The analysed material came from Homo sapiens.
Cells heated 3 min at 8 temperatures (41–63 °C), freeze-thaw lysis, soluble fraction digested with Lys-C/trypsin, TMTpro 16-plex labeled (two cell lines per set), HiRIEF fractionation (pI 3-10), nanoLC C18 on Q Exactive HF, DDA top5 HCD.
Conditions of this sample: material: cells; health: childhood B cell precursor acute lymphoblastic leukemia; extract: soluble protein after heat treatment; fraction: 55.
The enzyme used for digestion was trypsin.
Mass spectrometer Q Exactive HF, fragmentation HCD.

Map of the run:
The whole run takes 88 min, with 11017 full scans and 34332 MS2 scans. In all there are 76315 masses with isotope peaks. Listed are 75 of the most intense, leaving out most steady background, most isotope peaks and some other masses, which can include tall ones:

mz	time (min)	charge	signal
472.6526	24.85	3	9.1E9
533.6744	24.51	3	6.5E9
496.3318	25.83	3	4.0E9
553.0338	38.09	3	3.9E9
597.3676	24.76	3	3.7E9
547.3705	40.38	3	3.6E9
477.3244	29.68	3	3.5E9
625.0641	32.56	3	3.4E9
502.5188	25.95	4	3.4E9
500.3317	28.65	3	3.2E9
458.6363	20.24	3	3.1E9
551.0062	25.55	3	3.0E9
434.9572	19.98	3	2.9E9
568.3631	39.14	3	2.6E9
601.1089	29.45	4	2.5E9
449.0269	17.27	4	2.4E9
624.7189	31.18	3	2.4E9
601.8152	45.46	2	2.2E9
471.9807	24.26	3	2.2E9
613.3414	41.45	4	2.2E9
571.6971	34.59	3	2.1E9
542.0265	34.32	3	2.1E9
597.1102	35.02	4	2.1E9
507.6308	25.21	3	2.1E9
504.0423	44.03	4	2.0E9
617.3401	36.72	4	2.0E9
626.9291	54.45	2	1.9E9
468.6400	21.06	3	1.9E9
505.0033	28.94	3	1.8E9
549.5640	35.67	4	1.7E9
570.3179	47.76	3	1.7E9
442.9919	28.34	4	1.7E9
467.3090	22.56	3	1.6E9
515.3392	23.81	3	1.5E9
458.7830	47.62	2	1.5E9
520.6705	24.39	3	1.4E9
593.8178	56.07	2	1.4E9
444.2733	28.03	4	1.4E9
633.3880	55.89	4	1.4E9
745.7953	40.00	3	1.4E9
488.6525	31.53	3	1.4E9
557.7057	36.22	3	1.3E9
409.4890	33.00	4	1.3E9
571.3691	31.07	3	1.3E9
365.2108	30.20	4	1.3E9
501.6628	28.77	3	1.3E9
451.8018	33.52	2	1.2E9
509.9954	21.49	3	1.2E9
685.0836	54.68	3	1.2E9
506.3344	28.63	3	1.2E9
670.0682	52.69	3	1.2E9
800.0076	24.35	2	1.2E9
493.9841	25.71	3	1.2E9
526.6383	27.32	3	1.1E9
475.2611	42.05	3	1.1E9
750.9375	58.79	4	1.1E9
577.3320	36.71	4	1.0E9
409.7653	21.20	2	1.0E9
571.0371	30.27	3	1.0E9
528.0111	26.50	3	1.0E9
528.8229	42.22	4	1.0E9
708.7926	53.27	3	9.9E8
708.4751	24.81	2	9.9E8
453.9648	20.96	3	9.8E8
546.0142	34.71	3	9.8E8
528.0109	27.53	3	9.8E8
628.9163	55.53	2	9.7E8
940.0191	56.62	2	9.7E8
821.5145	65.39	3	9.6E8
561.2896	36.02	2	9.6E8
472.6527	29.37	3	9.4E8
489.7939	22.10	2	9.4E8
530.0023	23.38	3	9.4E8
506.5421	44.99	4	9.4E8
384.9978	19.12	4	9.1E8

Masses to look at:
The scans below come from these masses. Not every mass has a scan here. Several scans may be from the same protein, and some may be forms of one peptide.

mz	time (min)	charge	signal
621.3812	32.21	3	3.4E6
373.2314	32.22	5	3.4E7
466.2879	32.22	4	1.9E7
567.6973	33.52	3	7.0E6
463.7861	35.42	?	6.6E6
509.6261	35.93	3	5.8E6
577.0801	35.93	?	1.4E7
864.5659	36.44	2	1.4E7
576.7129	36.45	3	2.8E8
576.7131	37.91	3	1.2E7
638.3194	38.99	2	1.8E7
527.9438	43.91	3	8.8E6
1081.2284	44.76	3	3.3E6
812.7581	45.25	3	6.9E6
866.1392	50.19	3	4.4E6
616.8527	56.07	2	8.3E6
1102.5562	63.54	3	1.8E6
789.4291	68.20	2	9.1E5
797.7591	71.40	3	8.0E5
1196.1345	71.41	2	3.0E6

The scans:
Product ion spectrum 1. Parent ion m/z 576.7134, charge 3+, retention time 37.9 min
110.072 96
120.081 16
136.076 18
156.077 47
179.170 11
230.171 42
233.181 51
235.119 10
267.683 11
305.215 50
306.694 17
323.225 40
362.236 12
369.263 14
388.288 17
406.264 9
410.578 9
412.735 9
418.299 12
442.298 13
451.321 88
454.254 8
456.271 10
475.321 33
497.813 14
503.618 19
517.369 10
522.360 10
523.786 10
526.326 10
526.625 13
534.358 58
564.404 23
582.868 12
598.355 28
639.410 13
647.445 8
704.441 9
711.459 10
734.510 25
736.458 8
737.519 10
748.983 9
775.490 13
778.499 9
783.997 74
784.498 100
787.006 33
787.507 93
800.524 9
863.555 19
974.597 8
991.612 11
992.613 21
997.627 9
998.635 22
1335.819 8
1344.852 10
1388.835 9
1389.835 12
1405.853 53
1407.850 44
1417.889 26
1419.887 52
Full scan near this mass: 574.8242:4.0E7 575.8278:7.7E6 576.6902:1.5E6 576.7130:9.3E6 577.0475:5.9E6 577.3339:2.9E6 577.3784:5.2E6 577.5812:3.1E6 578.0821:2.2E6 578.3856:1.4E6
Putative peptide: (+304.21)-K(+304.21)QEGLLK(+304.21) 99%
Protein: Programmed cell death 6-interacting protein (PDCD6IP, Q8WUM4)
Peak assignments: y1 at 451.321, y2 at 564.404, y4 at 734.510, y5 at 863.555, y6 at 991.612, b1 at 737.519, b1²⁺ at 369.263, b3²⁺ at 497.813, b4²⁺ at 526.326, b5²⁺ at 582.868, b6²⁺ at 639.410, tag ion at 305.215

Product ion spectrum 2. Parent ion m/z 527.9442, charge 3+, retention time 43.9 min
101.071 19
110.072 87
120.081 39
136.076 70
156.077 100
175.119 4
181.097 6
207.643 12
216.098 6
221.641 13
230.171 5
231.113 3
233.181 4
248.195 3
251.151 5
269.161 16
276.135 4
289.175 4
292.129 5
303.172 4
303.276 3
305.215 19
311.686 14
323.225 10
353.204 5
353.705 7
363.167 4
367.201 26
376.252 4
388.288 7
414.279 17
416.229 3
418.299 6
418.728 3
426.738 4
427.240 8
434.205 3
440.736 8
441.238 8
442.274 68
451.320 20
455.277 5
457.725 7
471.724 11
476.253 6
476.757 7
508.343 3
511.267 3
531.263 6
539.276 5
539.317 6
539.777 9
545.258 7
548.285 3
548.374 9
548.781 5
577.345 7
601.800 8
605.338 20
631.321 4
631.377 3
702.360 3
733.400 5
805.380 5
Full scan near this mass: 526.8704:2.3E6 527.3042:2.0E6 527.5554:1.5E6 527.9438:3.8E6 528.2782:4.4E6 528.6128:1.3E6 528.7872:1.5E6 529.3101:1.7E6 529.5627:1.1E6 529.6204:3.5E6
Putative peptide: (+304.21)-HYQFASGAFLH 99%
Protein: Programmed cell death 6-interacting protein (PDCD6IP, Q8WUM4)
Peak assignments: y1 at 156.077, y2 at 269.161, y3 at 416.229, y6 at 631.321, y7 at 702.360, b1 at 442.274, b1²⁺ at 221.641, b2 at 605.338, b2²⁺ at 303.172, b3 at 733.400, b3²⁺ at 367.201, b4²⁺ at 440.736, b5²⁺ at 476.253, b7²⁺ at 548.285, y2-H2O at 251.151, b7-H2O²⁺ at 539.276, a1 at 414.279, a2 at 577.345, internal ASG at 216.098, internal QF at 276.135, internal YQ at 292.129, internal FASG at 363.167, internal QFAS at 434.205, immonium Q at 101.071, immonium H at 110.072, immonium F at 120.081, immonium Y at 136.076, tag ion at 305.215, b4²⁺ M+1 at 441.238

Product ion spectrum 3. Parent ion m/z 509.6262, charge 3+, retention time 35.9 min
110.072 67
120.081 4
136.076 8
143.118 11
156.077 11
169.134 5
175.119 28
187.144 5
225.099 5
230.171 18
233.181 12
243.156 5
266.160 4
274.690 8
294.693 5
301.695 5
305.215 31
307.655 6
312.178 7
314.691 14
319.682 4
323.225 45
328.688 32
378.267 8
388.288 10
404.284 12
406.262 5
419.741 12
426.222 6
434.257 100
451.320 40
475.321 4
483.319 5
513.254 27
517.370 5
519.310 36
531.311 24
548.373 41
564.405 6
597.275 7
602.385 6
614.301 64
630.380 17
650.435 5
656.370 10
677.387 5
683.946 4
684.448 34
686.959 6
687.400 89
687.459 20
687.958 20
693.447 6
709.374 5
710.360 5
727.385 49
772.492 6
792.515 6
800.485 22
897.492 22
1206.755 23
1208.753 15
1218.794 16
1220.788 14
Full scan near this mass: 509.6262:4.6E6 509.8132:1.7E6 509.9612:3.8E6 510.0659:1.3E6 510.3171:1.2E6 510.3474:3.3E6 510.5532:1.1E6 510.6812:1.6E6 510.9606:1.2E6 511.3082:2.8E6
Putative peptide: (+304.21)-EPVGILTSNHR 99%
Protein: Carnitine O-acetyltransferase (CRAT, P43155)
Peak assignments: y1 at 175.119, y2 at 312.178, y3 at 426.222, y4 at 513.254, y5 at 614.301, y5²⁺ at 307.655, y6 at 727.385, y8 at 897.492, b1 at 434.257, b2 at 531.311, b3 at 630.380, b4 at 687.400, b5 at 800.485, y5-NH3 at 597.275, y6-H2O at 709.374, y6-NH3 at 710.360, a1 at 406.262, a3 at 602.385, a5 at 772.492, immonium H at 110.072, tag ion at 305.215

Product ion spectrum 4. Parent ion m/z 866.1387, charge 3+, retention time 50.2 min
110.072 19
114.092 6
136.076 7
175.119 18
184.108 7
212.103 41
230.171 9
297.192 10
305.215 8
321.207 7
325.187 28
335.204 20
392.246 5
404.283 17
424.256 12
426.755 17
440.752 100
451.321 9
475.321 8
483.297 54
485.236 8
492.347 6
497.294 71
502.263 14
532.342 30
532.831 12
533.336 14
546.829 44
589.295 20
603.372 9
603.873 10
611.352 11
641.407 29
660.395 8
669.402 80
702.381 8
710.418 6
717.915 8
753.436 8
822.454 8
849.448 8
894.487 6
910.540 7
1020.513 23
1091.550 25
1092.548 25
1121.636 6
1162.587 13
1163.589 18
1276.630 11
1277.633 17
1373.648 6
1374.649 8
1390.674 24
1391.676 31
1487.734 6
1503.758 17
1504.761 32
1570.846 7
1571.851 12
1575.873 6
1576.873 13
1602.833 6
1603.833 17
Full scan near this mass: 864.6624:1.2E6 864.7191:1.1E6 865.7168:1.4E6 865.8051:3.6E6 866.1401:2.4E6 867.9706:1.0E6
Putative peptide: (+304.21)-VAGHPNIVINNAAGNFISPTER at M+1 90%
Protein: 2,4-dienoyl-CoA reductase [(3E)-enoyl-CoA-producing], mitochondrial (DECR1, Q16698)
Peak assignments: y1 at 175.119, y4 at 502.263, y5 at 589.295, y6 at 702.381, y7 at 849.448, y9 at 1020.513, y10 at 1091.550, y11 at 1162.587, y12 at 1276.630, y13 at 1390.674, y14 at 1503.758, y15 at 1602.833, b1 at 404.283, b2 at 475.321, b3 at 532.342, b4 at 669.402, b4²⁺ at 335.204, b6²⁺ at 440.752, b7²⁺ at 497.294, b8²⁺ at 546.829, b9²⁺ at 603.372, b10²⁺ at 660.395, y4-NH3 at 485.236, y13-NH3 at 1373.648, a4 at 641.407, internal PN-CO at 184.108, internal PN at 212.103, internal PNI at 325.187, internal PNIV at 424.256, immonium H at 110.072, tag ion at 305.215, b9²⁺ M+1 at 603.873, y10 M+1 at 1092.548, y11 M+1 at 1163.589, y12 M+1 at 1277.633, y13-NH3 M+1 at 1374.649, y13 M+1 at 1391.676, y14 M+1 at 1504.761, y15 M+1 at 1603.833

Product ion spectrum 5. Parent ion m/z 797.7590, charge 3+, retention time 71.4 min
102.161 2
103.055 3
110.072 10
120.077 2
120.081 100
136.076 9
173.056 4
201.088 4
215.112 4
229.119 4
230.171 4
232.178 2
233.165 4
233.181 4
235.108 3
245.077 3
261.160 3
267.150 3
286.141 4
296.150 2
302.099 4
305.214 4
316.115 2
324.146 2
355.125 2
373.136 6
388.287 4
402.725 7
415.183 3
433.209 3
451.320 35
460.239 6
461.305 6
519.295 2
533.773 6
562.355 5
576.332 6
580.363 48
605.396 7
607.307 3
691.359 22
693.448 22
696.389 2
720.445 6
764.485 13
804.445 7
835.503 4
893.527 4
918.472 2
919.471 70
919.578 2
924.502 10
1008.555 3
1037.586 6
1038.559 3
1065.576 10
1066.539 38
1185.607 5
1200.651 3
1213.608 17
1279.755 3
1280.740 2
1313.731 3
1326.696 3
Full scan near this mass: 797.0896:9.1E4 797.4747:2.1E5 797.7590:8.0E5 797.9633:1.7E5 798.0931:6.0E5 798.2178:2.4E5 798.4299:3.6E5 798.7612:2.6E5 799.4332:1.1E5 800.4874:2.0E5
Putative peptide: (+304.21)-GVDDLDFFIGDEAIEK(+304.21) 99%
Protein: Actin-related protein 3 (ACTR3, P61158)
Peak assignments: y1 at 451.320, y2 at 580.363, y3 at 693.448, y4 at 764.485, y5 at 893.527, y6 at 1008.555, y7 at 1065.576, b2 at 461.305, b3 at 576.332, b4 at 691.359, b5 at 804.445, b6 at 919.471, b7 at 1066.539, b8 at 1213.608, b9 at 1326.696, y2-H2O at 562.355, a8 at 1185.607, internal GD at 173.056, internal EA at 201.088, internal DL at 229.119, internal FI-CO at 233.165, internal DE at 245.077, internal FI at 261.160, internal IGD at 286.141, internal GDE at 302.099, internal DEA at 316.115, internal GDEA at 373.136, internal IGDE at 415.183, internal FIGD at 433.209, immonium F at 120.081, tag ion at 305.214

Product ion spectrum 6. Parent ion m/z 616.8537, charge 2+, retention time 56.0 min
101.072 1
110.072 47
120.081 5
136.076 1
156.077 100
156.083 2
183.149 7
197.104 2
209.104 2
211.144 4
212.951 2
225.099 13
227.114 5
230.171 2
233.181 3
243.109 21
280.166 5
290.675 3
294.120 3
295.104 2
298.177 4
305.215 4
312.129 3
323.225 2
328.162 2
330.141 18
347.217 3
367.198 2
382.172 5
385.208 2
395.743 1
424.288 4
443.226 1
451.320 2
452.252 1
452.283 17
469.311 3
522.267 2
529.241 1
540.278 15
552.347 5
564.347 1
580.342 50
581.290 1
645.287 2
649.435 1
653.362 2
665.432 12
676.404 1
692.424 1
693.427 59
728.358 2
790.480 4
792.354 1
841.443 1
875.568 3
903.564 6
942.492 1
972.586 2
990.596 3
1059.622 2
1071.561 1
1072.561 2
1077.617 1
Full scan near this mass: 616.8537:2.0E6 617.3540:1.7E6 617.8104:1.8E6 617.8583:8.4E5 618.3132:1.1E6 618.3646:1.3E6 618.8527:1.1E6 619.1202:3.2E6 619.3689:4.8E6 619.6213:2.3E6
Putative peptide: (+304.21)-FQLPISSH 99%
Protein: Phosphoinositide 3-kinase regulatory subunit 4 (PIK3R4, Q99570)
Peak assignments: y1 at 156.077, y2 at 243.109, y3 at 330.141, y4 at 443.226, y5 at 540.278, y6 at 653.362, b1 at 452.283, b2 at 580.342, b3 at 693.427, b4 at 790.480, b5 at 903.564, b6 at 990.596, y2-H2O at 225.099, y3-H2O at 312.129, y5-H2O at 522.267, b3-NH3 at 676.404, b6-H2O at 972.586, b7-H2O at 1059.622, a1 at 424.288, a2 at 552.347, a3 at 665.432, a5 at 875.568, internal LP-CO at 183.149, internal LP at 211.144, internal PIS-H2O at 280.166, internal PIS at 298.177, internal PISS at 385.208, immonium Q at 101.072, immonium H at 110.072, immonium F at 120.081, tag ion at 305.215

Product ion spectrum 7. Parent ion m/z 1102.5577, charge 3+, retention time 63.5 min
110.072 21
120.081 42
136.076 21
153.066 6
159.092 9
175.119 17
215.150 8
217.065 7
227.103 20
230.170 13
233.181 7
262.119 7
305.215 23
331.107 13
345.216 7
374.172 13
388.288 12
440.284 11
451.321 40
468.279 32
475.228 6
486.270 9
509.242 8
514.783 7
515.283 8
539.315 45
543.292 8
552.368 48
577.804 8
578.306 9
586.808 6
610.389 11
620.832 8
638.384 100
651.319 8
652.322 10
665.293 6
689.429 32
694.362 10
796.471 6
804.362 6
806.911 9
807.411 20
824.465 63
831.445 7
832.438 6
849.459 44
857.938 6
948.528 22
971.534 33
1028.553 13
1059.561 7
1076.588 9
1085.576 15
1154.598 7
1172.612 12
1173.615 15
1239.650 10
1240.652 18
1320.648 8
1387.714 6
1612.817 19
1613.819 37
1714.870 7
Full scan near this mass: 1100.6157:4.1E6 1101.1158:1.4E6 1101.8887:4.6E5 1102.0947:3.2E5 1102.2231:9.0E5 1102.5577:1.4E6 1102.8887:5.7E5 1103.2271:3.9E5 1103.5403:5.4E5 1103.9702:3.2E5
Putative peptide: (+304.21)-YAVWFGGSM(+15.99)LASTPEFYQVC(+57.02)HTK(+304.21) at M+2 99%
Protein: Actin-related protein 3 (ACTR3, P61158)
Peak assignments: y1 at 451.321, y2 at 552.368, y3 at 689.429, y3²⁺ at 345.216, y4 at 849.459, y5 at 948.528, y6 at 1076.588, y7 at 1239.650, y10 at 1612.817, y10²⁺ at 806.911, b1 at 468.279, b2 at 539.315, b3 at 638.384, b4 at 824.465, b5 at 971.534, b6 at 1028.553, b7 at 1085.576, b8 at 1172.612, y4-H2O at 831.445, y4-NH3 at 832.438, y6-NH3 at 1059.561, b8-H2O at 1154.598, a1 at 440.284, a3 at 610.389, a4 at 796.471, internal PE at 227.103, internal FGG at 262.119, internal PEF at 374.172, internal PEFYQ at 665.293, immonium H at 110.072, immonium F at 120.081, immonium Y at 136.076, immonium W at 159.092, tag ion at 305.215, y10²⁺ M+1 at 807.411, b8 M+1 at 1173.615, y7 M+1 at 1240.652, y10 M+1 at 1613.819

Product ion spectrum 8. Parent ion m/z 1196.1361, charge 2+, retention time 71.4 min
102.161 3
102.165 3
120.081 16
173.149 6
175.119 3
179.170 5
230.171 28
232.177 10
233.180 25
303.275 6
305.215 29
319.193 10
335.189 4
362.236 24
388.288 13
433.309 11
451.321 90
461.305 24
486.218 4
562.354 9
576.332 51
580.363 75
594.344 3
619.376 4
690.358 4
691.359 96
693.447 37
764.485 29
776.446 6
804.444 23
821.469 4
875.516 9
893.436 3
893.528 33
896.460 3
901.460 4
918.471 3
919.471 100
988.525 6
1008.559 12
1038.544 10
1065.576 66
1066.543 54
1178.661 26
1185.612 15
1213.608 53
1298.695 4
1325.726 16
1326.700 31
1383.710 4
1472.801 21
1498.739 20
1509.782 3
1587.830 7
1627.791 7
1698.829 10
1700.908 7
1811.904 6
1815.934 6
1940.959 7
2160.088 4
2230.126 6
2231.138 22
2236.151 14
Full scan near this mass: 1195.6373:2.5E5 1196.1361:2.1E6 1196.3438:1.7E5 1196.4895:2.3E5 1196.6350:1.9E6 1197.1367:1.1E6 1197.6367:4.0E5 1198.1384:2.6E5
The same neutral mass as scan 5, in a different charge state and at about the same time. Shared peaks include that scan's b9, y1, y2, y3, y4, y5, y6 and y7.
Putative peptide: (+304.21)-GVDDLDFFIGDEAIEK(+304.21) 99%
Protein: Actin-related protein 3 (ACTR3, P61158)
Peak assignments: y1 at 451.321, y2 at 580.363, y3 at 693.447, y4 at 764.485, y5 at 893.528, y6 at 1008.559, y7 at 1065.576, y8 at 1178.661, y9 at 1325.726, y10 at 1472.801, y11 at 1587.830, y12 at 1700.908, y13 at 1815.934, b1 at 362.236, b2 at 461.305, b3 at 576.332, b4 at 691.359, b5 at 804.444, b6 at 919.471, b7 at 1066.543, b8 at 1213.608, b9 at 1326.700, b10 at 1383.710, b11 at 1498.739, b12 at 1627.791, b13 at 1698.829, b14 at 1811.904, b15 at 1940.959, y2-H2O at 562.354, y5-H2O at 875.516, b6-H2O at 901.460, a2 at 433.309, a5 at 776.446, a7 at 1038.544, a8 at 1185.612, a9 at 1298.695, immonium F at 120.081, tag ion at 305.215

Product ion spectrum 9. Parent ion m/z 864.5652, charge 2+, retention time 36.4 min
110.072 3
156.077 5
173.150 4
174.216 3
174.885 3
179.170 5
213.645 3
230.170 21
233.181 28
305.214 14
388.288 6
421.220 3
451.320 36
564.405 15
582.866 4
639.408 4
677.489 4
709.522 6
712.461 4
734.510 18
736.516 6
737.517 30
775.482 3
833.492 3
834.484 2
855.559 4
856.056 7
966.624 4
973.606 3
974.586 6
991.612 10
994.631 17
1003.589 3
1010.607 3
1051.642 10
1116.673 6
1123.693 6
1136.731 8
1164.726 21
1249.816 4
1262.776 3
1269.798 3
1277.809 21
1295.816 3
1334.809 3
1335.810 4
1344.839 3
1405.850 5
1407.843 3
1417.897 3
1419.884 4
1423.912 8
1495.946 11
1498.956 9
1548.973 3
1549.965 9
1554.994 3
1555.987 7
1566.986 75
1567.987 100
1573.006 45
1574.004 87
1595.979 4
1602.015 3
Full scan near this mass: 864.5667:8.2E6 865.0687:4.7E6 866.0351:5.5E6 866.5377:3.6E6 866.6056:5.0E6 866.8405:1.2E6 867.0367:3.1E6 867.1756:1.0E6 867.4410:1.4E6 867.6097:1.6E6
The same neutral mass as scan 1, at another charge, but 2 min earlier. The peaks in common include scan 1's b1, b5²⁺, b6²⁺, y1, y2, y4 and y6.
Putative peptide: (+304.21)-K(+304.21)QEGLLK(+304.21) 95%
Protein: Programmed cell death 6-interacting protein (PDCD6IP, Q8WUM4)
Peak assignments: y1 at 451.320, y2 at 564.405, y3 at 677.489, y4 at 734.510, y6 at 991.612, b1 at 737.517, b4 at 1051.642, b5 at 1164.726, b5²⁺ at 582.866, b6 at 1277.809, b6²⁺ at 639.408, y6-H2O at 973.606, y6-NH3 at 974.586, a1 at 709.522, a3 at 966.624, a5 at 1136.731, a6 at 1249.816, parent-H2O²⁺ at 855.559, parent-NH3²⁺ at 856.056, tag ion at 305.214

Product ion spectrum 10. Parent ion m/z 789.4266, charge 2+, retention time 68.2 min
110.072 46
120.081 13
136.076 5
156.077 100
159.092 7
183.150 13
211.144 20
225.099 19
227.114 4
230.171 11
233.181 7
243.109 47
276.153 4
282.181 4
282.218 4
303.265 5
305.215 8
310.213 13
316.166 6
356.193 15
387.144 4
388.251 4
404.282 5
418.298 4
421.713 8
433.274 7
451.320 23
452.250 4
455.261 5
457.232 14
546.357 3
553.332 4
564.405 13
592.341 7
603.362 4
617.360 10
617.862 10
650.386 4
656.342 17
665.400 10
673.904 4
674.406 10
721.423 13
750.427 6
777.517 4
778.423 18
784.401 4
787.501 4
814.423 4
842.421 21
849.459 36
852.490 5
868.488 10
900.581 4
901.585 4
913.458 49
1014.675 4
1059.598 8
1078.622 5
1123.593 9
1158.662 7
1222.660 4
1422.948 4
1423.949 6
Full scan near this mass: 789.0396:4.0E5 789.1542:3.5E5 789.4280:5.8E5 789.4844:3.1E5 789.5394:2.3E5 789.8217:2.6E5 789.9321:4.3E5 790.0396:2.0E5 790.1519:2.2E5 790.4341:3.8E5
Putative peptide: (+304.21)-M(+15.99)GFWAPLVLSH 99%
Protein: Charged multivesicular body protein 7 (CHMP7, Q8WUX9)
Peak assignments: y1 at 156.077, y2 at 243.109, y3 at 356.193, y4 at 455.261, y6 at 665.400, b1 at 452.250, b3 at 656.342, b4 at 842.421, b5 at 913.458, b7 at 1123.593, b8 at 1222.660, y2-H2O at 225.099, b3-CH4SO at 592.341, b4-CH4SO at 778.423, b5-CH4SO at 849.459, b7-CH4SO at 1059.598, b8-CH4SO at 1158.662, a4 at 814.423, internal PL-CO at 183.150, internal PL at 211.144, internal APL at 282.181, internal PLV at 310.213, immonium H at 110.072, immonium F at 120.081, immonium W at 159.092, tag ion at 305.215

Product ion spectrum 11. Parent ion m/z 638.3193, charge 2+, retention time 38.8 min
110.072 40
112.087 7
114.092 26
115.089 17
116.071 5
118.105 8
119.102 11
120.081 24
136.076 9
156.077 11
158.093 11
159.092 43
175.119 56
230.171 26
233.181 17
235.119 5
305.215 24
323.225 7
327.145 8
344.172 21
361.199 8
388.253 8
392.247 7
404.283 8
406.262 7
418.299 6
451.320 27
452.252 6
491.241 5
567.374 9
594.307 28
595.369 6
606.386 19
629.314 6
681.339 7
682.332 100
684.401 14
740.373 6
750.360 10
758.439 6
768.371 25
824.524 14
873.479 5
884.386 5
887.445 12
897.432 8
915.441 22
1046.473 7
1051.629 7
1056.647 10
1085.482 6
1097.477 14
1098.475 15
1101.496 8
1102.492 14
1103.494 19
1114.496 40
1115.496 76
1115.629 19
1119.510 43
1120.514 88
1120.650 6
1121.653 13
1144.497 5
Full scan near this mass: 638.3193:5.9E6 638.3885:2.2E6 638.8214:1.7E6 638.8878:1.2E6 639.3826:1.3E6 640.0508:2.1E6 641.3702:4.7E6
Putative peptide: (+304.21)-SSDSSFWR 99%
Protein: T-cell leukemia/lymphoma protein 1A (TCL1A, P56279)
Peak assignments: y1 at 175.119, y2 at 361.199, y5 at 682.332, y7 at 884.386, b1 at 392.247, b3 at 594.307, b4 at 681.339, b5 at 768.371, b6 at 915.441, y1-NH3 at 158.093, y2-NH3 at 344.172, y3-NH3 at 491.241, b5-H2O at 750.360, b6-H2O at 897.432, a5 at 740.373, a6 at 887.445, parent-H2O²⁺ at 629.314, immonium R-NH3 at 112.087, immonium F at 120.081, immonium W at 159.092, tag ion at 305.215

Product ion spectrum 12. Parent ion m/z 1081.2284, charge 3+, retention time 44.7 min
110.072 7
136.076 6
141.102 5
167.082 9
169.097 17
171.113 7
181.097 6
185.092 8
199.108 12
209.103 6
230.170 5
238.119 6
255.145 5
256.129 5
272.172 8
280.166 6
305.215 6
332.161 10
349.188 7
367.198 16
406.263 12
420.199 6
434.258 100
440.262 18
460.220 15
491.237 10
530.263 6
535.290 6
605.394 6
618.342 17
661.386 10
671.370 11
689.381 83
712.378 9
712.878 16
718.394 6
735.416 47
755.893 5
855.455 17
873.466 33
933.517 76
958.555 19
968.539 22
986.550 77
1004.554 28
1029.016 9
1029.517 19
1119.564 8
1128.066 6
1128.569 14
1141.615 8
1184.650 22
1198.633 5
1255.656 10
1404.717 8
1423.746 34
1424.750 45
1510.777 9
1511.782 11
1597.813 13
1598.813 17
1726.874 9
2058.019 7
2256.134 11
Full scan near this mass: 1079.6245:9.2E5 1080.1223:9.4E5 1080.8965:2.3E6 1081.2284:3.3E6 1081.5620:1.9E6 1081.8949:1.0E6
Putative peptide: (+304.21)-EPSAPSIPTPAYQSSPAGGHAPTPPTPAPR at M+1 85%
Protein: Programmed cell death 6-interacting protein (PDCD6IP, Q8WUM4)
Peak assignments: y2 at 272.172, y4 at 440.262, y7 at 735.416, y9 at 933.517, y10 at 1004.554, y11 at 1141.615, y12 at 1198.633, y13 at 1255.656, y15 at 1423.746, y15²⁺ at 712.378, y16 at 1510.777, y16²⁺ at 755.893, y17 at 1597.813, y21²⁺ at 1029.016, y23²⁺ at 1128.066, b1 at 434.258, b3 at 618.342, b4 at 689.381, b6 at 873.466, b7 at 986.550, b9 at 1184.650, y2-NH3 at 255.145, y7-NH3 at 718.394, b4-H2O at 671.370, b6-H2O at 855.455, b7-H2O at 968.539, a1 at 406.263, a4 at 661.386, a7 at 958.555, internal AP-CO at 141.102, internal PS-H2O at 167.082, internal AP at 169.097, internal PT-CO at 171.113, internal PT-H2O at 181.097, internal PS at 185.092, internal PT at 199.108, internal HA at 209.103, internal PSA-H2O at 238.119, internal PSA at 256.129, internal PAY at 332.161, internal PTPA at 367.198, internal PAGGH at 420.199, internal PAYQ at 460.220, internal PAGGHA at 491.237, internal PTPAY at 530.263, immonium H at 110.072, immonium Y at 136.076, tag ion at 305.215, y15²⁺ M+1 at 712.878, y21²⁺ M+1 at 1029.517, y23²⁺ M+1 at 1128.569, y15 M+1 at 1424.750, y16 M+1 at 1511.782, y17 M+1 at 1598.813

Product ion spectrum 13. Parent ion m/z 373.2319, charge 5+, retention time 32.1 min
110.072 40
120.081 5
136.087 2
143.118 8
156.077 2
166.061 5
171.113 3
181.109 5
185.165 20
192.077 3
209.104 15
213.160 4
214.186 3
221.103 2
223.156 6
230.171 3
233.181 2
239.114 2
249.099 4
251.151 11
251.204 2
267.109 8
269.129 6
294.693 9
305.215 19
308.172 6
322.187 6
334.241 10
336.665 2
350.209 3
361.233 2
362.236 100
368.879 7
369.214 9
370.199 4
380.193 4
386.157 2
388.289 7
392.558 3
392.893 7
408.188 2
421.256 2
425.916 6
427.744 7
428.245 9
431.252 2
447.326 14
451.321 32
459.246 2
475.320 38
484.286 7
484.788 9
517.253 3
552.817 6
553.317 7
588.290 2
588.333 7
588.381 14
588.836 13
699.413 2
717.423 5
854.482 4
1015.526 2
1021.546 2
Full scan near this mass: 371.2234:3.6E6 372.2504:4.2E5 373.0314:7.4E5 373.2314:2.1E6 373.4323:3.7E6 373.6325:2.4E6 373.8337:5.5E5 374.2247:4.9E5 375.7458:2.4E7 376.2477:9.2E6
Putative peptide: (+304.21)-GLLVAHLHEHK(+304.21) 99%
Protein: Phosphoinositide 3-kinase regulatory subunit 4 (PIK3R4, Q99570)
Peak assignments: y1 at 451.321, y2 at 588.381, y2²⁺ at 294.693, y3 at 717.423, y4 at 854.482, y4²⁺ at 427.744, y5²⁺ at 484.286, y6²⁺ at 552.817, y6³⁺ at 368.879, y7²⁺ at 588.333, y7³⁺ at 392.558, b1 at 362.236, b2 at 475.320, y3-H2O at 699.413, y3-H2O²⁺ at 350.209, a1 at 334.241, a2 at 447.326, internal VA-CO at 143.118, internal VA at 171.113, internal AH-CO at 181.109, internal LV-CO at 185.165, internal AH at 209.104, internal LV at 213.160, internal HL-CO at 223.156, internal HE-CO at 239.114, internal HE-H2O at 249.099, internal HL at 251.151, internal HE at 267.109, internal VAH at 308.172, internal AHL at 322.187, internal LHE at 380.193, internal LVAH at 421.256, internal AHLH at 459.246, internal HLHE at 517.253, immonium H at 110.072, tag ion at 305.215, y6³⁺ M+1 at 369.214, y6²⁺ M+1 at 553.317

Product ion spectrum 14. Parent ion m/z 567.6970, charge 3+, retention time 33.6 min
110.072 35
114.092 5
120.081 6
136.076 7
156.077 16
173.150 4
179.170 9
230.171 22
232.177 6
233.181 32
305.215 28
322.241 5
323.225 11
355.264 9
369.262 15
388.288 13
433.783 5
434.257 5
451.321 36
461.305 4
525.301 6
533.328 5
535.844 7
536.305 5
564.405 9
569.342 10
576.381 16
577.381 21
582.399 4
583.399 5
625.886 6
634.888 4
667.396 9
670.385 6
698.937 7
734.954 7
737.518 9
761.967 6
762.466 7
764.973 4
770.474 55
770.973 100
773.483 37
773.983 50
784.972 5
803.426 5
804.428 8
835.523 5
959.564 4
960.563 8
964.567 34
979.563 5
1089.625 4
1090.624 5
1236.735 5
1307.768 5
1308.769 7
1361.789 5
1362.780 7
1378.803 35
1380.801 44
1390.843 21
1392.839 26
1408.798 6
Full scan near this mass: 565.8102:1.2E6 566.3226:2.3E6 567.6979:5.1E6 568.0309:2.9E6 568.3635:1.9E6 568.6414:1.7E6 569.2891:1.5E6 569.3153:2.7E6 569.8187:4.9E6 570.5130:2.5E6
Putative peptide: (+304.21)-K(+304.21)PSLSEK(+304.21) 70%
Protein: Inositol 1,4,5-triphosphate receptor associated 2 (IRAG2, Q12912), if the peptide is right
Peak assignments: y1 at 451.321, y3 at 667.396, y5²⁺ at 434.257, y6 at 964.567, b1 at 737.518, b1²⁺ at 369.262, b3²⁺ at 461.305, b6²⁺ at 625.886, y4-H2O at 762.466, tag ion at 305.215

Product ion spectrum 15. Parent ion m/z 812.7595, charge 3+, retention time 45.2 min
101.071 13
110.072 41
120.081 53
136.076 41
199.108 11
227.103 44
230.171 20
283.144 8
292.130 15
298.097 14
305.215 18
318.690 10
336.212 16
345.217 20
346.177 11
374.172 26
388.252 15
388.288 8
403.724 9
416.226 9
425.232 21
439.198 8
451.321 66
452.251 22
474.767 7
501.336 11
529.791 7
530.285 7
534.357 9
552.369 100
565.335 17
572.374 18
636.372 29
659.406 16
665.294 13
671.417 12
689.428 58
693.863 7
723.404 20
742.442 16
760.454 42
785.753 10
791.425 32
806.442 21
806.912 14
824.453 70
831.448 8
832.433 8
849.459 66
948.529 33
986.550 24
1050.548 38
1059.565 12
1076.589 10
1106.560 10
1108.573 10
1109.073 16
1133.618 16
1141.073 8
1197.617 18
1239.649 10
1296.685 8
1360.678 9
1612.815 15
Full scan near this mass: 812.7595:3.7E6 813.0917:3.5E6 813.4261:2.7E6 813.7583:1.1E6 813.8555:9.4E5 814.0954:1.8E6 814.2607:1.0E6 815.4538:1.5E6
Putative peptide: (+304.21)-M(+15.99)LASTPEFYQVC(+57.02)HTK(+304.21) 99%
Protein: Actin-related protein 3 (ACTR3, P61158)
Peak assignments: y1 at 451.321, y2 at 552.369, y3 at 689.428, y3²⁺ at 345.217, y4 at 849.459, y4²⁺ at 425.232, y5 at 948.529, y5²⁺ at 474.767, y6 at 1076.589, y7 at 1239.649, y8²⁺ at 693.863, y10 at 1612.815, y10²⁺ at 806.912, b1 at 452.251, b2 at 565.335, b3 at 636.372, b4 at 723.404, b5 at 824.453, b7 at 1050.548, b8 at 1197.617, b9 at 1360.678, y2-H2O at 534.357, y3-H2O at 671.417, y3-H2O²⁺ at 336.212, y4-H2O at 831.448, y4-NH3 at 832.433, y4-H2O²⁺ at 416.226, y6-NH3 at 1059.565, y6-H2O²⁺ at 529.791, y6-NH3²⁺ at 530.285, b2-CH4SO at 501.336, b3-CH4SO at 572.374, b4-CH4SO at 659.406, b5-CH4SO at 760.454, b5-H2O at 806.442, b7-CH4SO at 986.550, b8-CH4SO at 1133.618, b9-CH4SO at 1296.685, parent-CH4SO³⁺ at 791.425, internal TP at 199.108, internal PE at 227.103, internal YQ at 292.130, internal C(+57.02)H at 298.097, internal PEF at 374.172, internal FYQ at 439.198, internal PEFYQ at 665.294, immonium Q at 101.071, immonium H at 110.072, immonium F at 120.081, immonium Y at 136.076, tag ion at 305.215

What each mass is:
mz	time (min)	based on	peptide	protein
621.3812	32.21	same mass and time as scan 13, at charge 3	(+304.21)-GLLVAHLHEHK(+304.21)	PIK3R4
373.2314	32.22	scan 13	(+304.21)-GLLVAHLHEHK(+304.21)	PIK3R4
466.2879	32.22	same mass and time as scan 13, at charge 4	(+304.21)-GLLVAHLHEHK(+304.21)	PIK3R4
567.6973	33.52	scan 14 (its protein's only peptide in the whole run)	(+304.21)-K(+304.21)PSLSEK(+304.21) (uncertain)	IRAG2, if the peptide is right (rests on one peptide)
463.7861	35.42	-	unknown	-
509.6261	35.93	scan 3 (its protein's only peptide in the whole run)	(+304.21)-EPVGILTSNHR	CRAT (rests on one peptide)
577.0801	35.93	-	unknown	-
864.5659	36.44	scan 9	(+304.21)-K(+304.21)QEGLLK(+304.21)	PDCD6IP
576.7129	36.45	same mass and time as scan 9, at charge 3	(+304.21)-K(+304.21)QEGLLK(+304.21)	PDCD6IP
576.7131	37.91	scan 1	(+304.21)-K(+304.21)QEGLLK(+304.21)	PDCD6IP
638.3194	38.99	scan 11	(+304.21)-SSDSSFWR	TCL1A
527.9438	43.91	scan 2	(+304.21)-HYQFASGAFLH	PDCD6IP
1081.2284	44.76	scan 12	(+304.21)-EPSAPSIPTPAYQSSPAGGHAPTPPTPAPR at M+1	PDCD6IP
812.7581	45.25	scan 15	(+304.21)-M(+15.99)LASTPEFYQVC(+57.02)HTK(+304.21)	ACTR3
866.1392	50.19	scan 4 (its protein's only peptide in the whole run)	(+304.21)-VAGHPNIVINNAAGNFISPTER at M+1	DECR1 (rests on one peptide)
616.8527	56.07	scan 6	(+304.21)-FQLPISSH	PIK3R4
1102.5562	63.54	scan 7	(+304.21)-YAVWFGGSM(+15.99)LASTPEFYQVC(+57.02)HTK(+304.21) at M+2	ACTR3
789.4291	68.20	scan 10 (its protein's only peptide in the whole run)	(+304.21)-M(+15.99)GFWAPLVLSH	CHMP7 (rests on one peptide)
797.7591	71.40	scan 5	(+304.21)-GVDDLDFFIGDEAIEK(+304.21)	ACTR3
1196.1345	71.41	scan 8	(+304.21)-GVDDLDFFIGDEAIEK(+304.21)	ACTR3

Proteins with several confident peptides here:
- Scans 1, 2, 9 and 12: 3 peptides of Programmed cell death 6-interacting protein (PDCD6IP, Q8WUM4). These scans cover residues 152-162, 621-627 and 716-745 of its 868 residues.
- Scans 5, 7, 8 and 15: 3 peptides of Actin-related protein 3 (ACTR3, P61158). These scans cover residues 54-69 and 375-397 of its 418 residues.
- Scans 6 and 13: 2 peptides of Phosphoinositide 3-kinase regulatory subunit 4 (PIK3R4, Q99570). These scans cover residues 983-993 and 1172-1179 of its 1358 residues.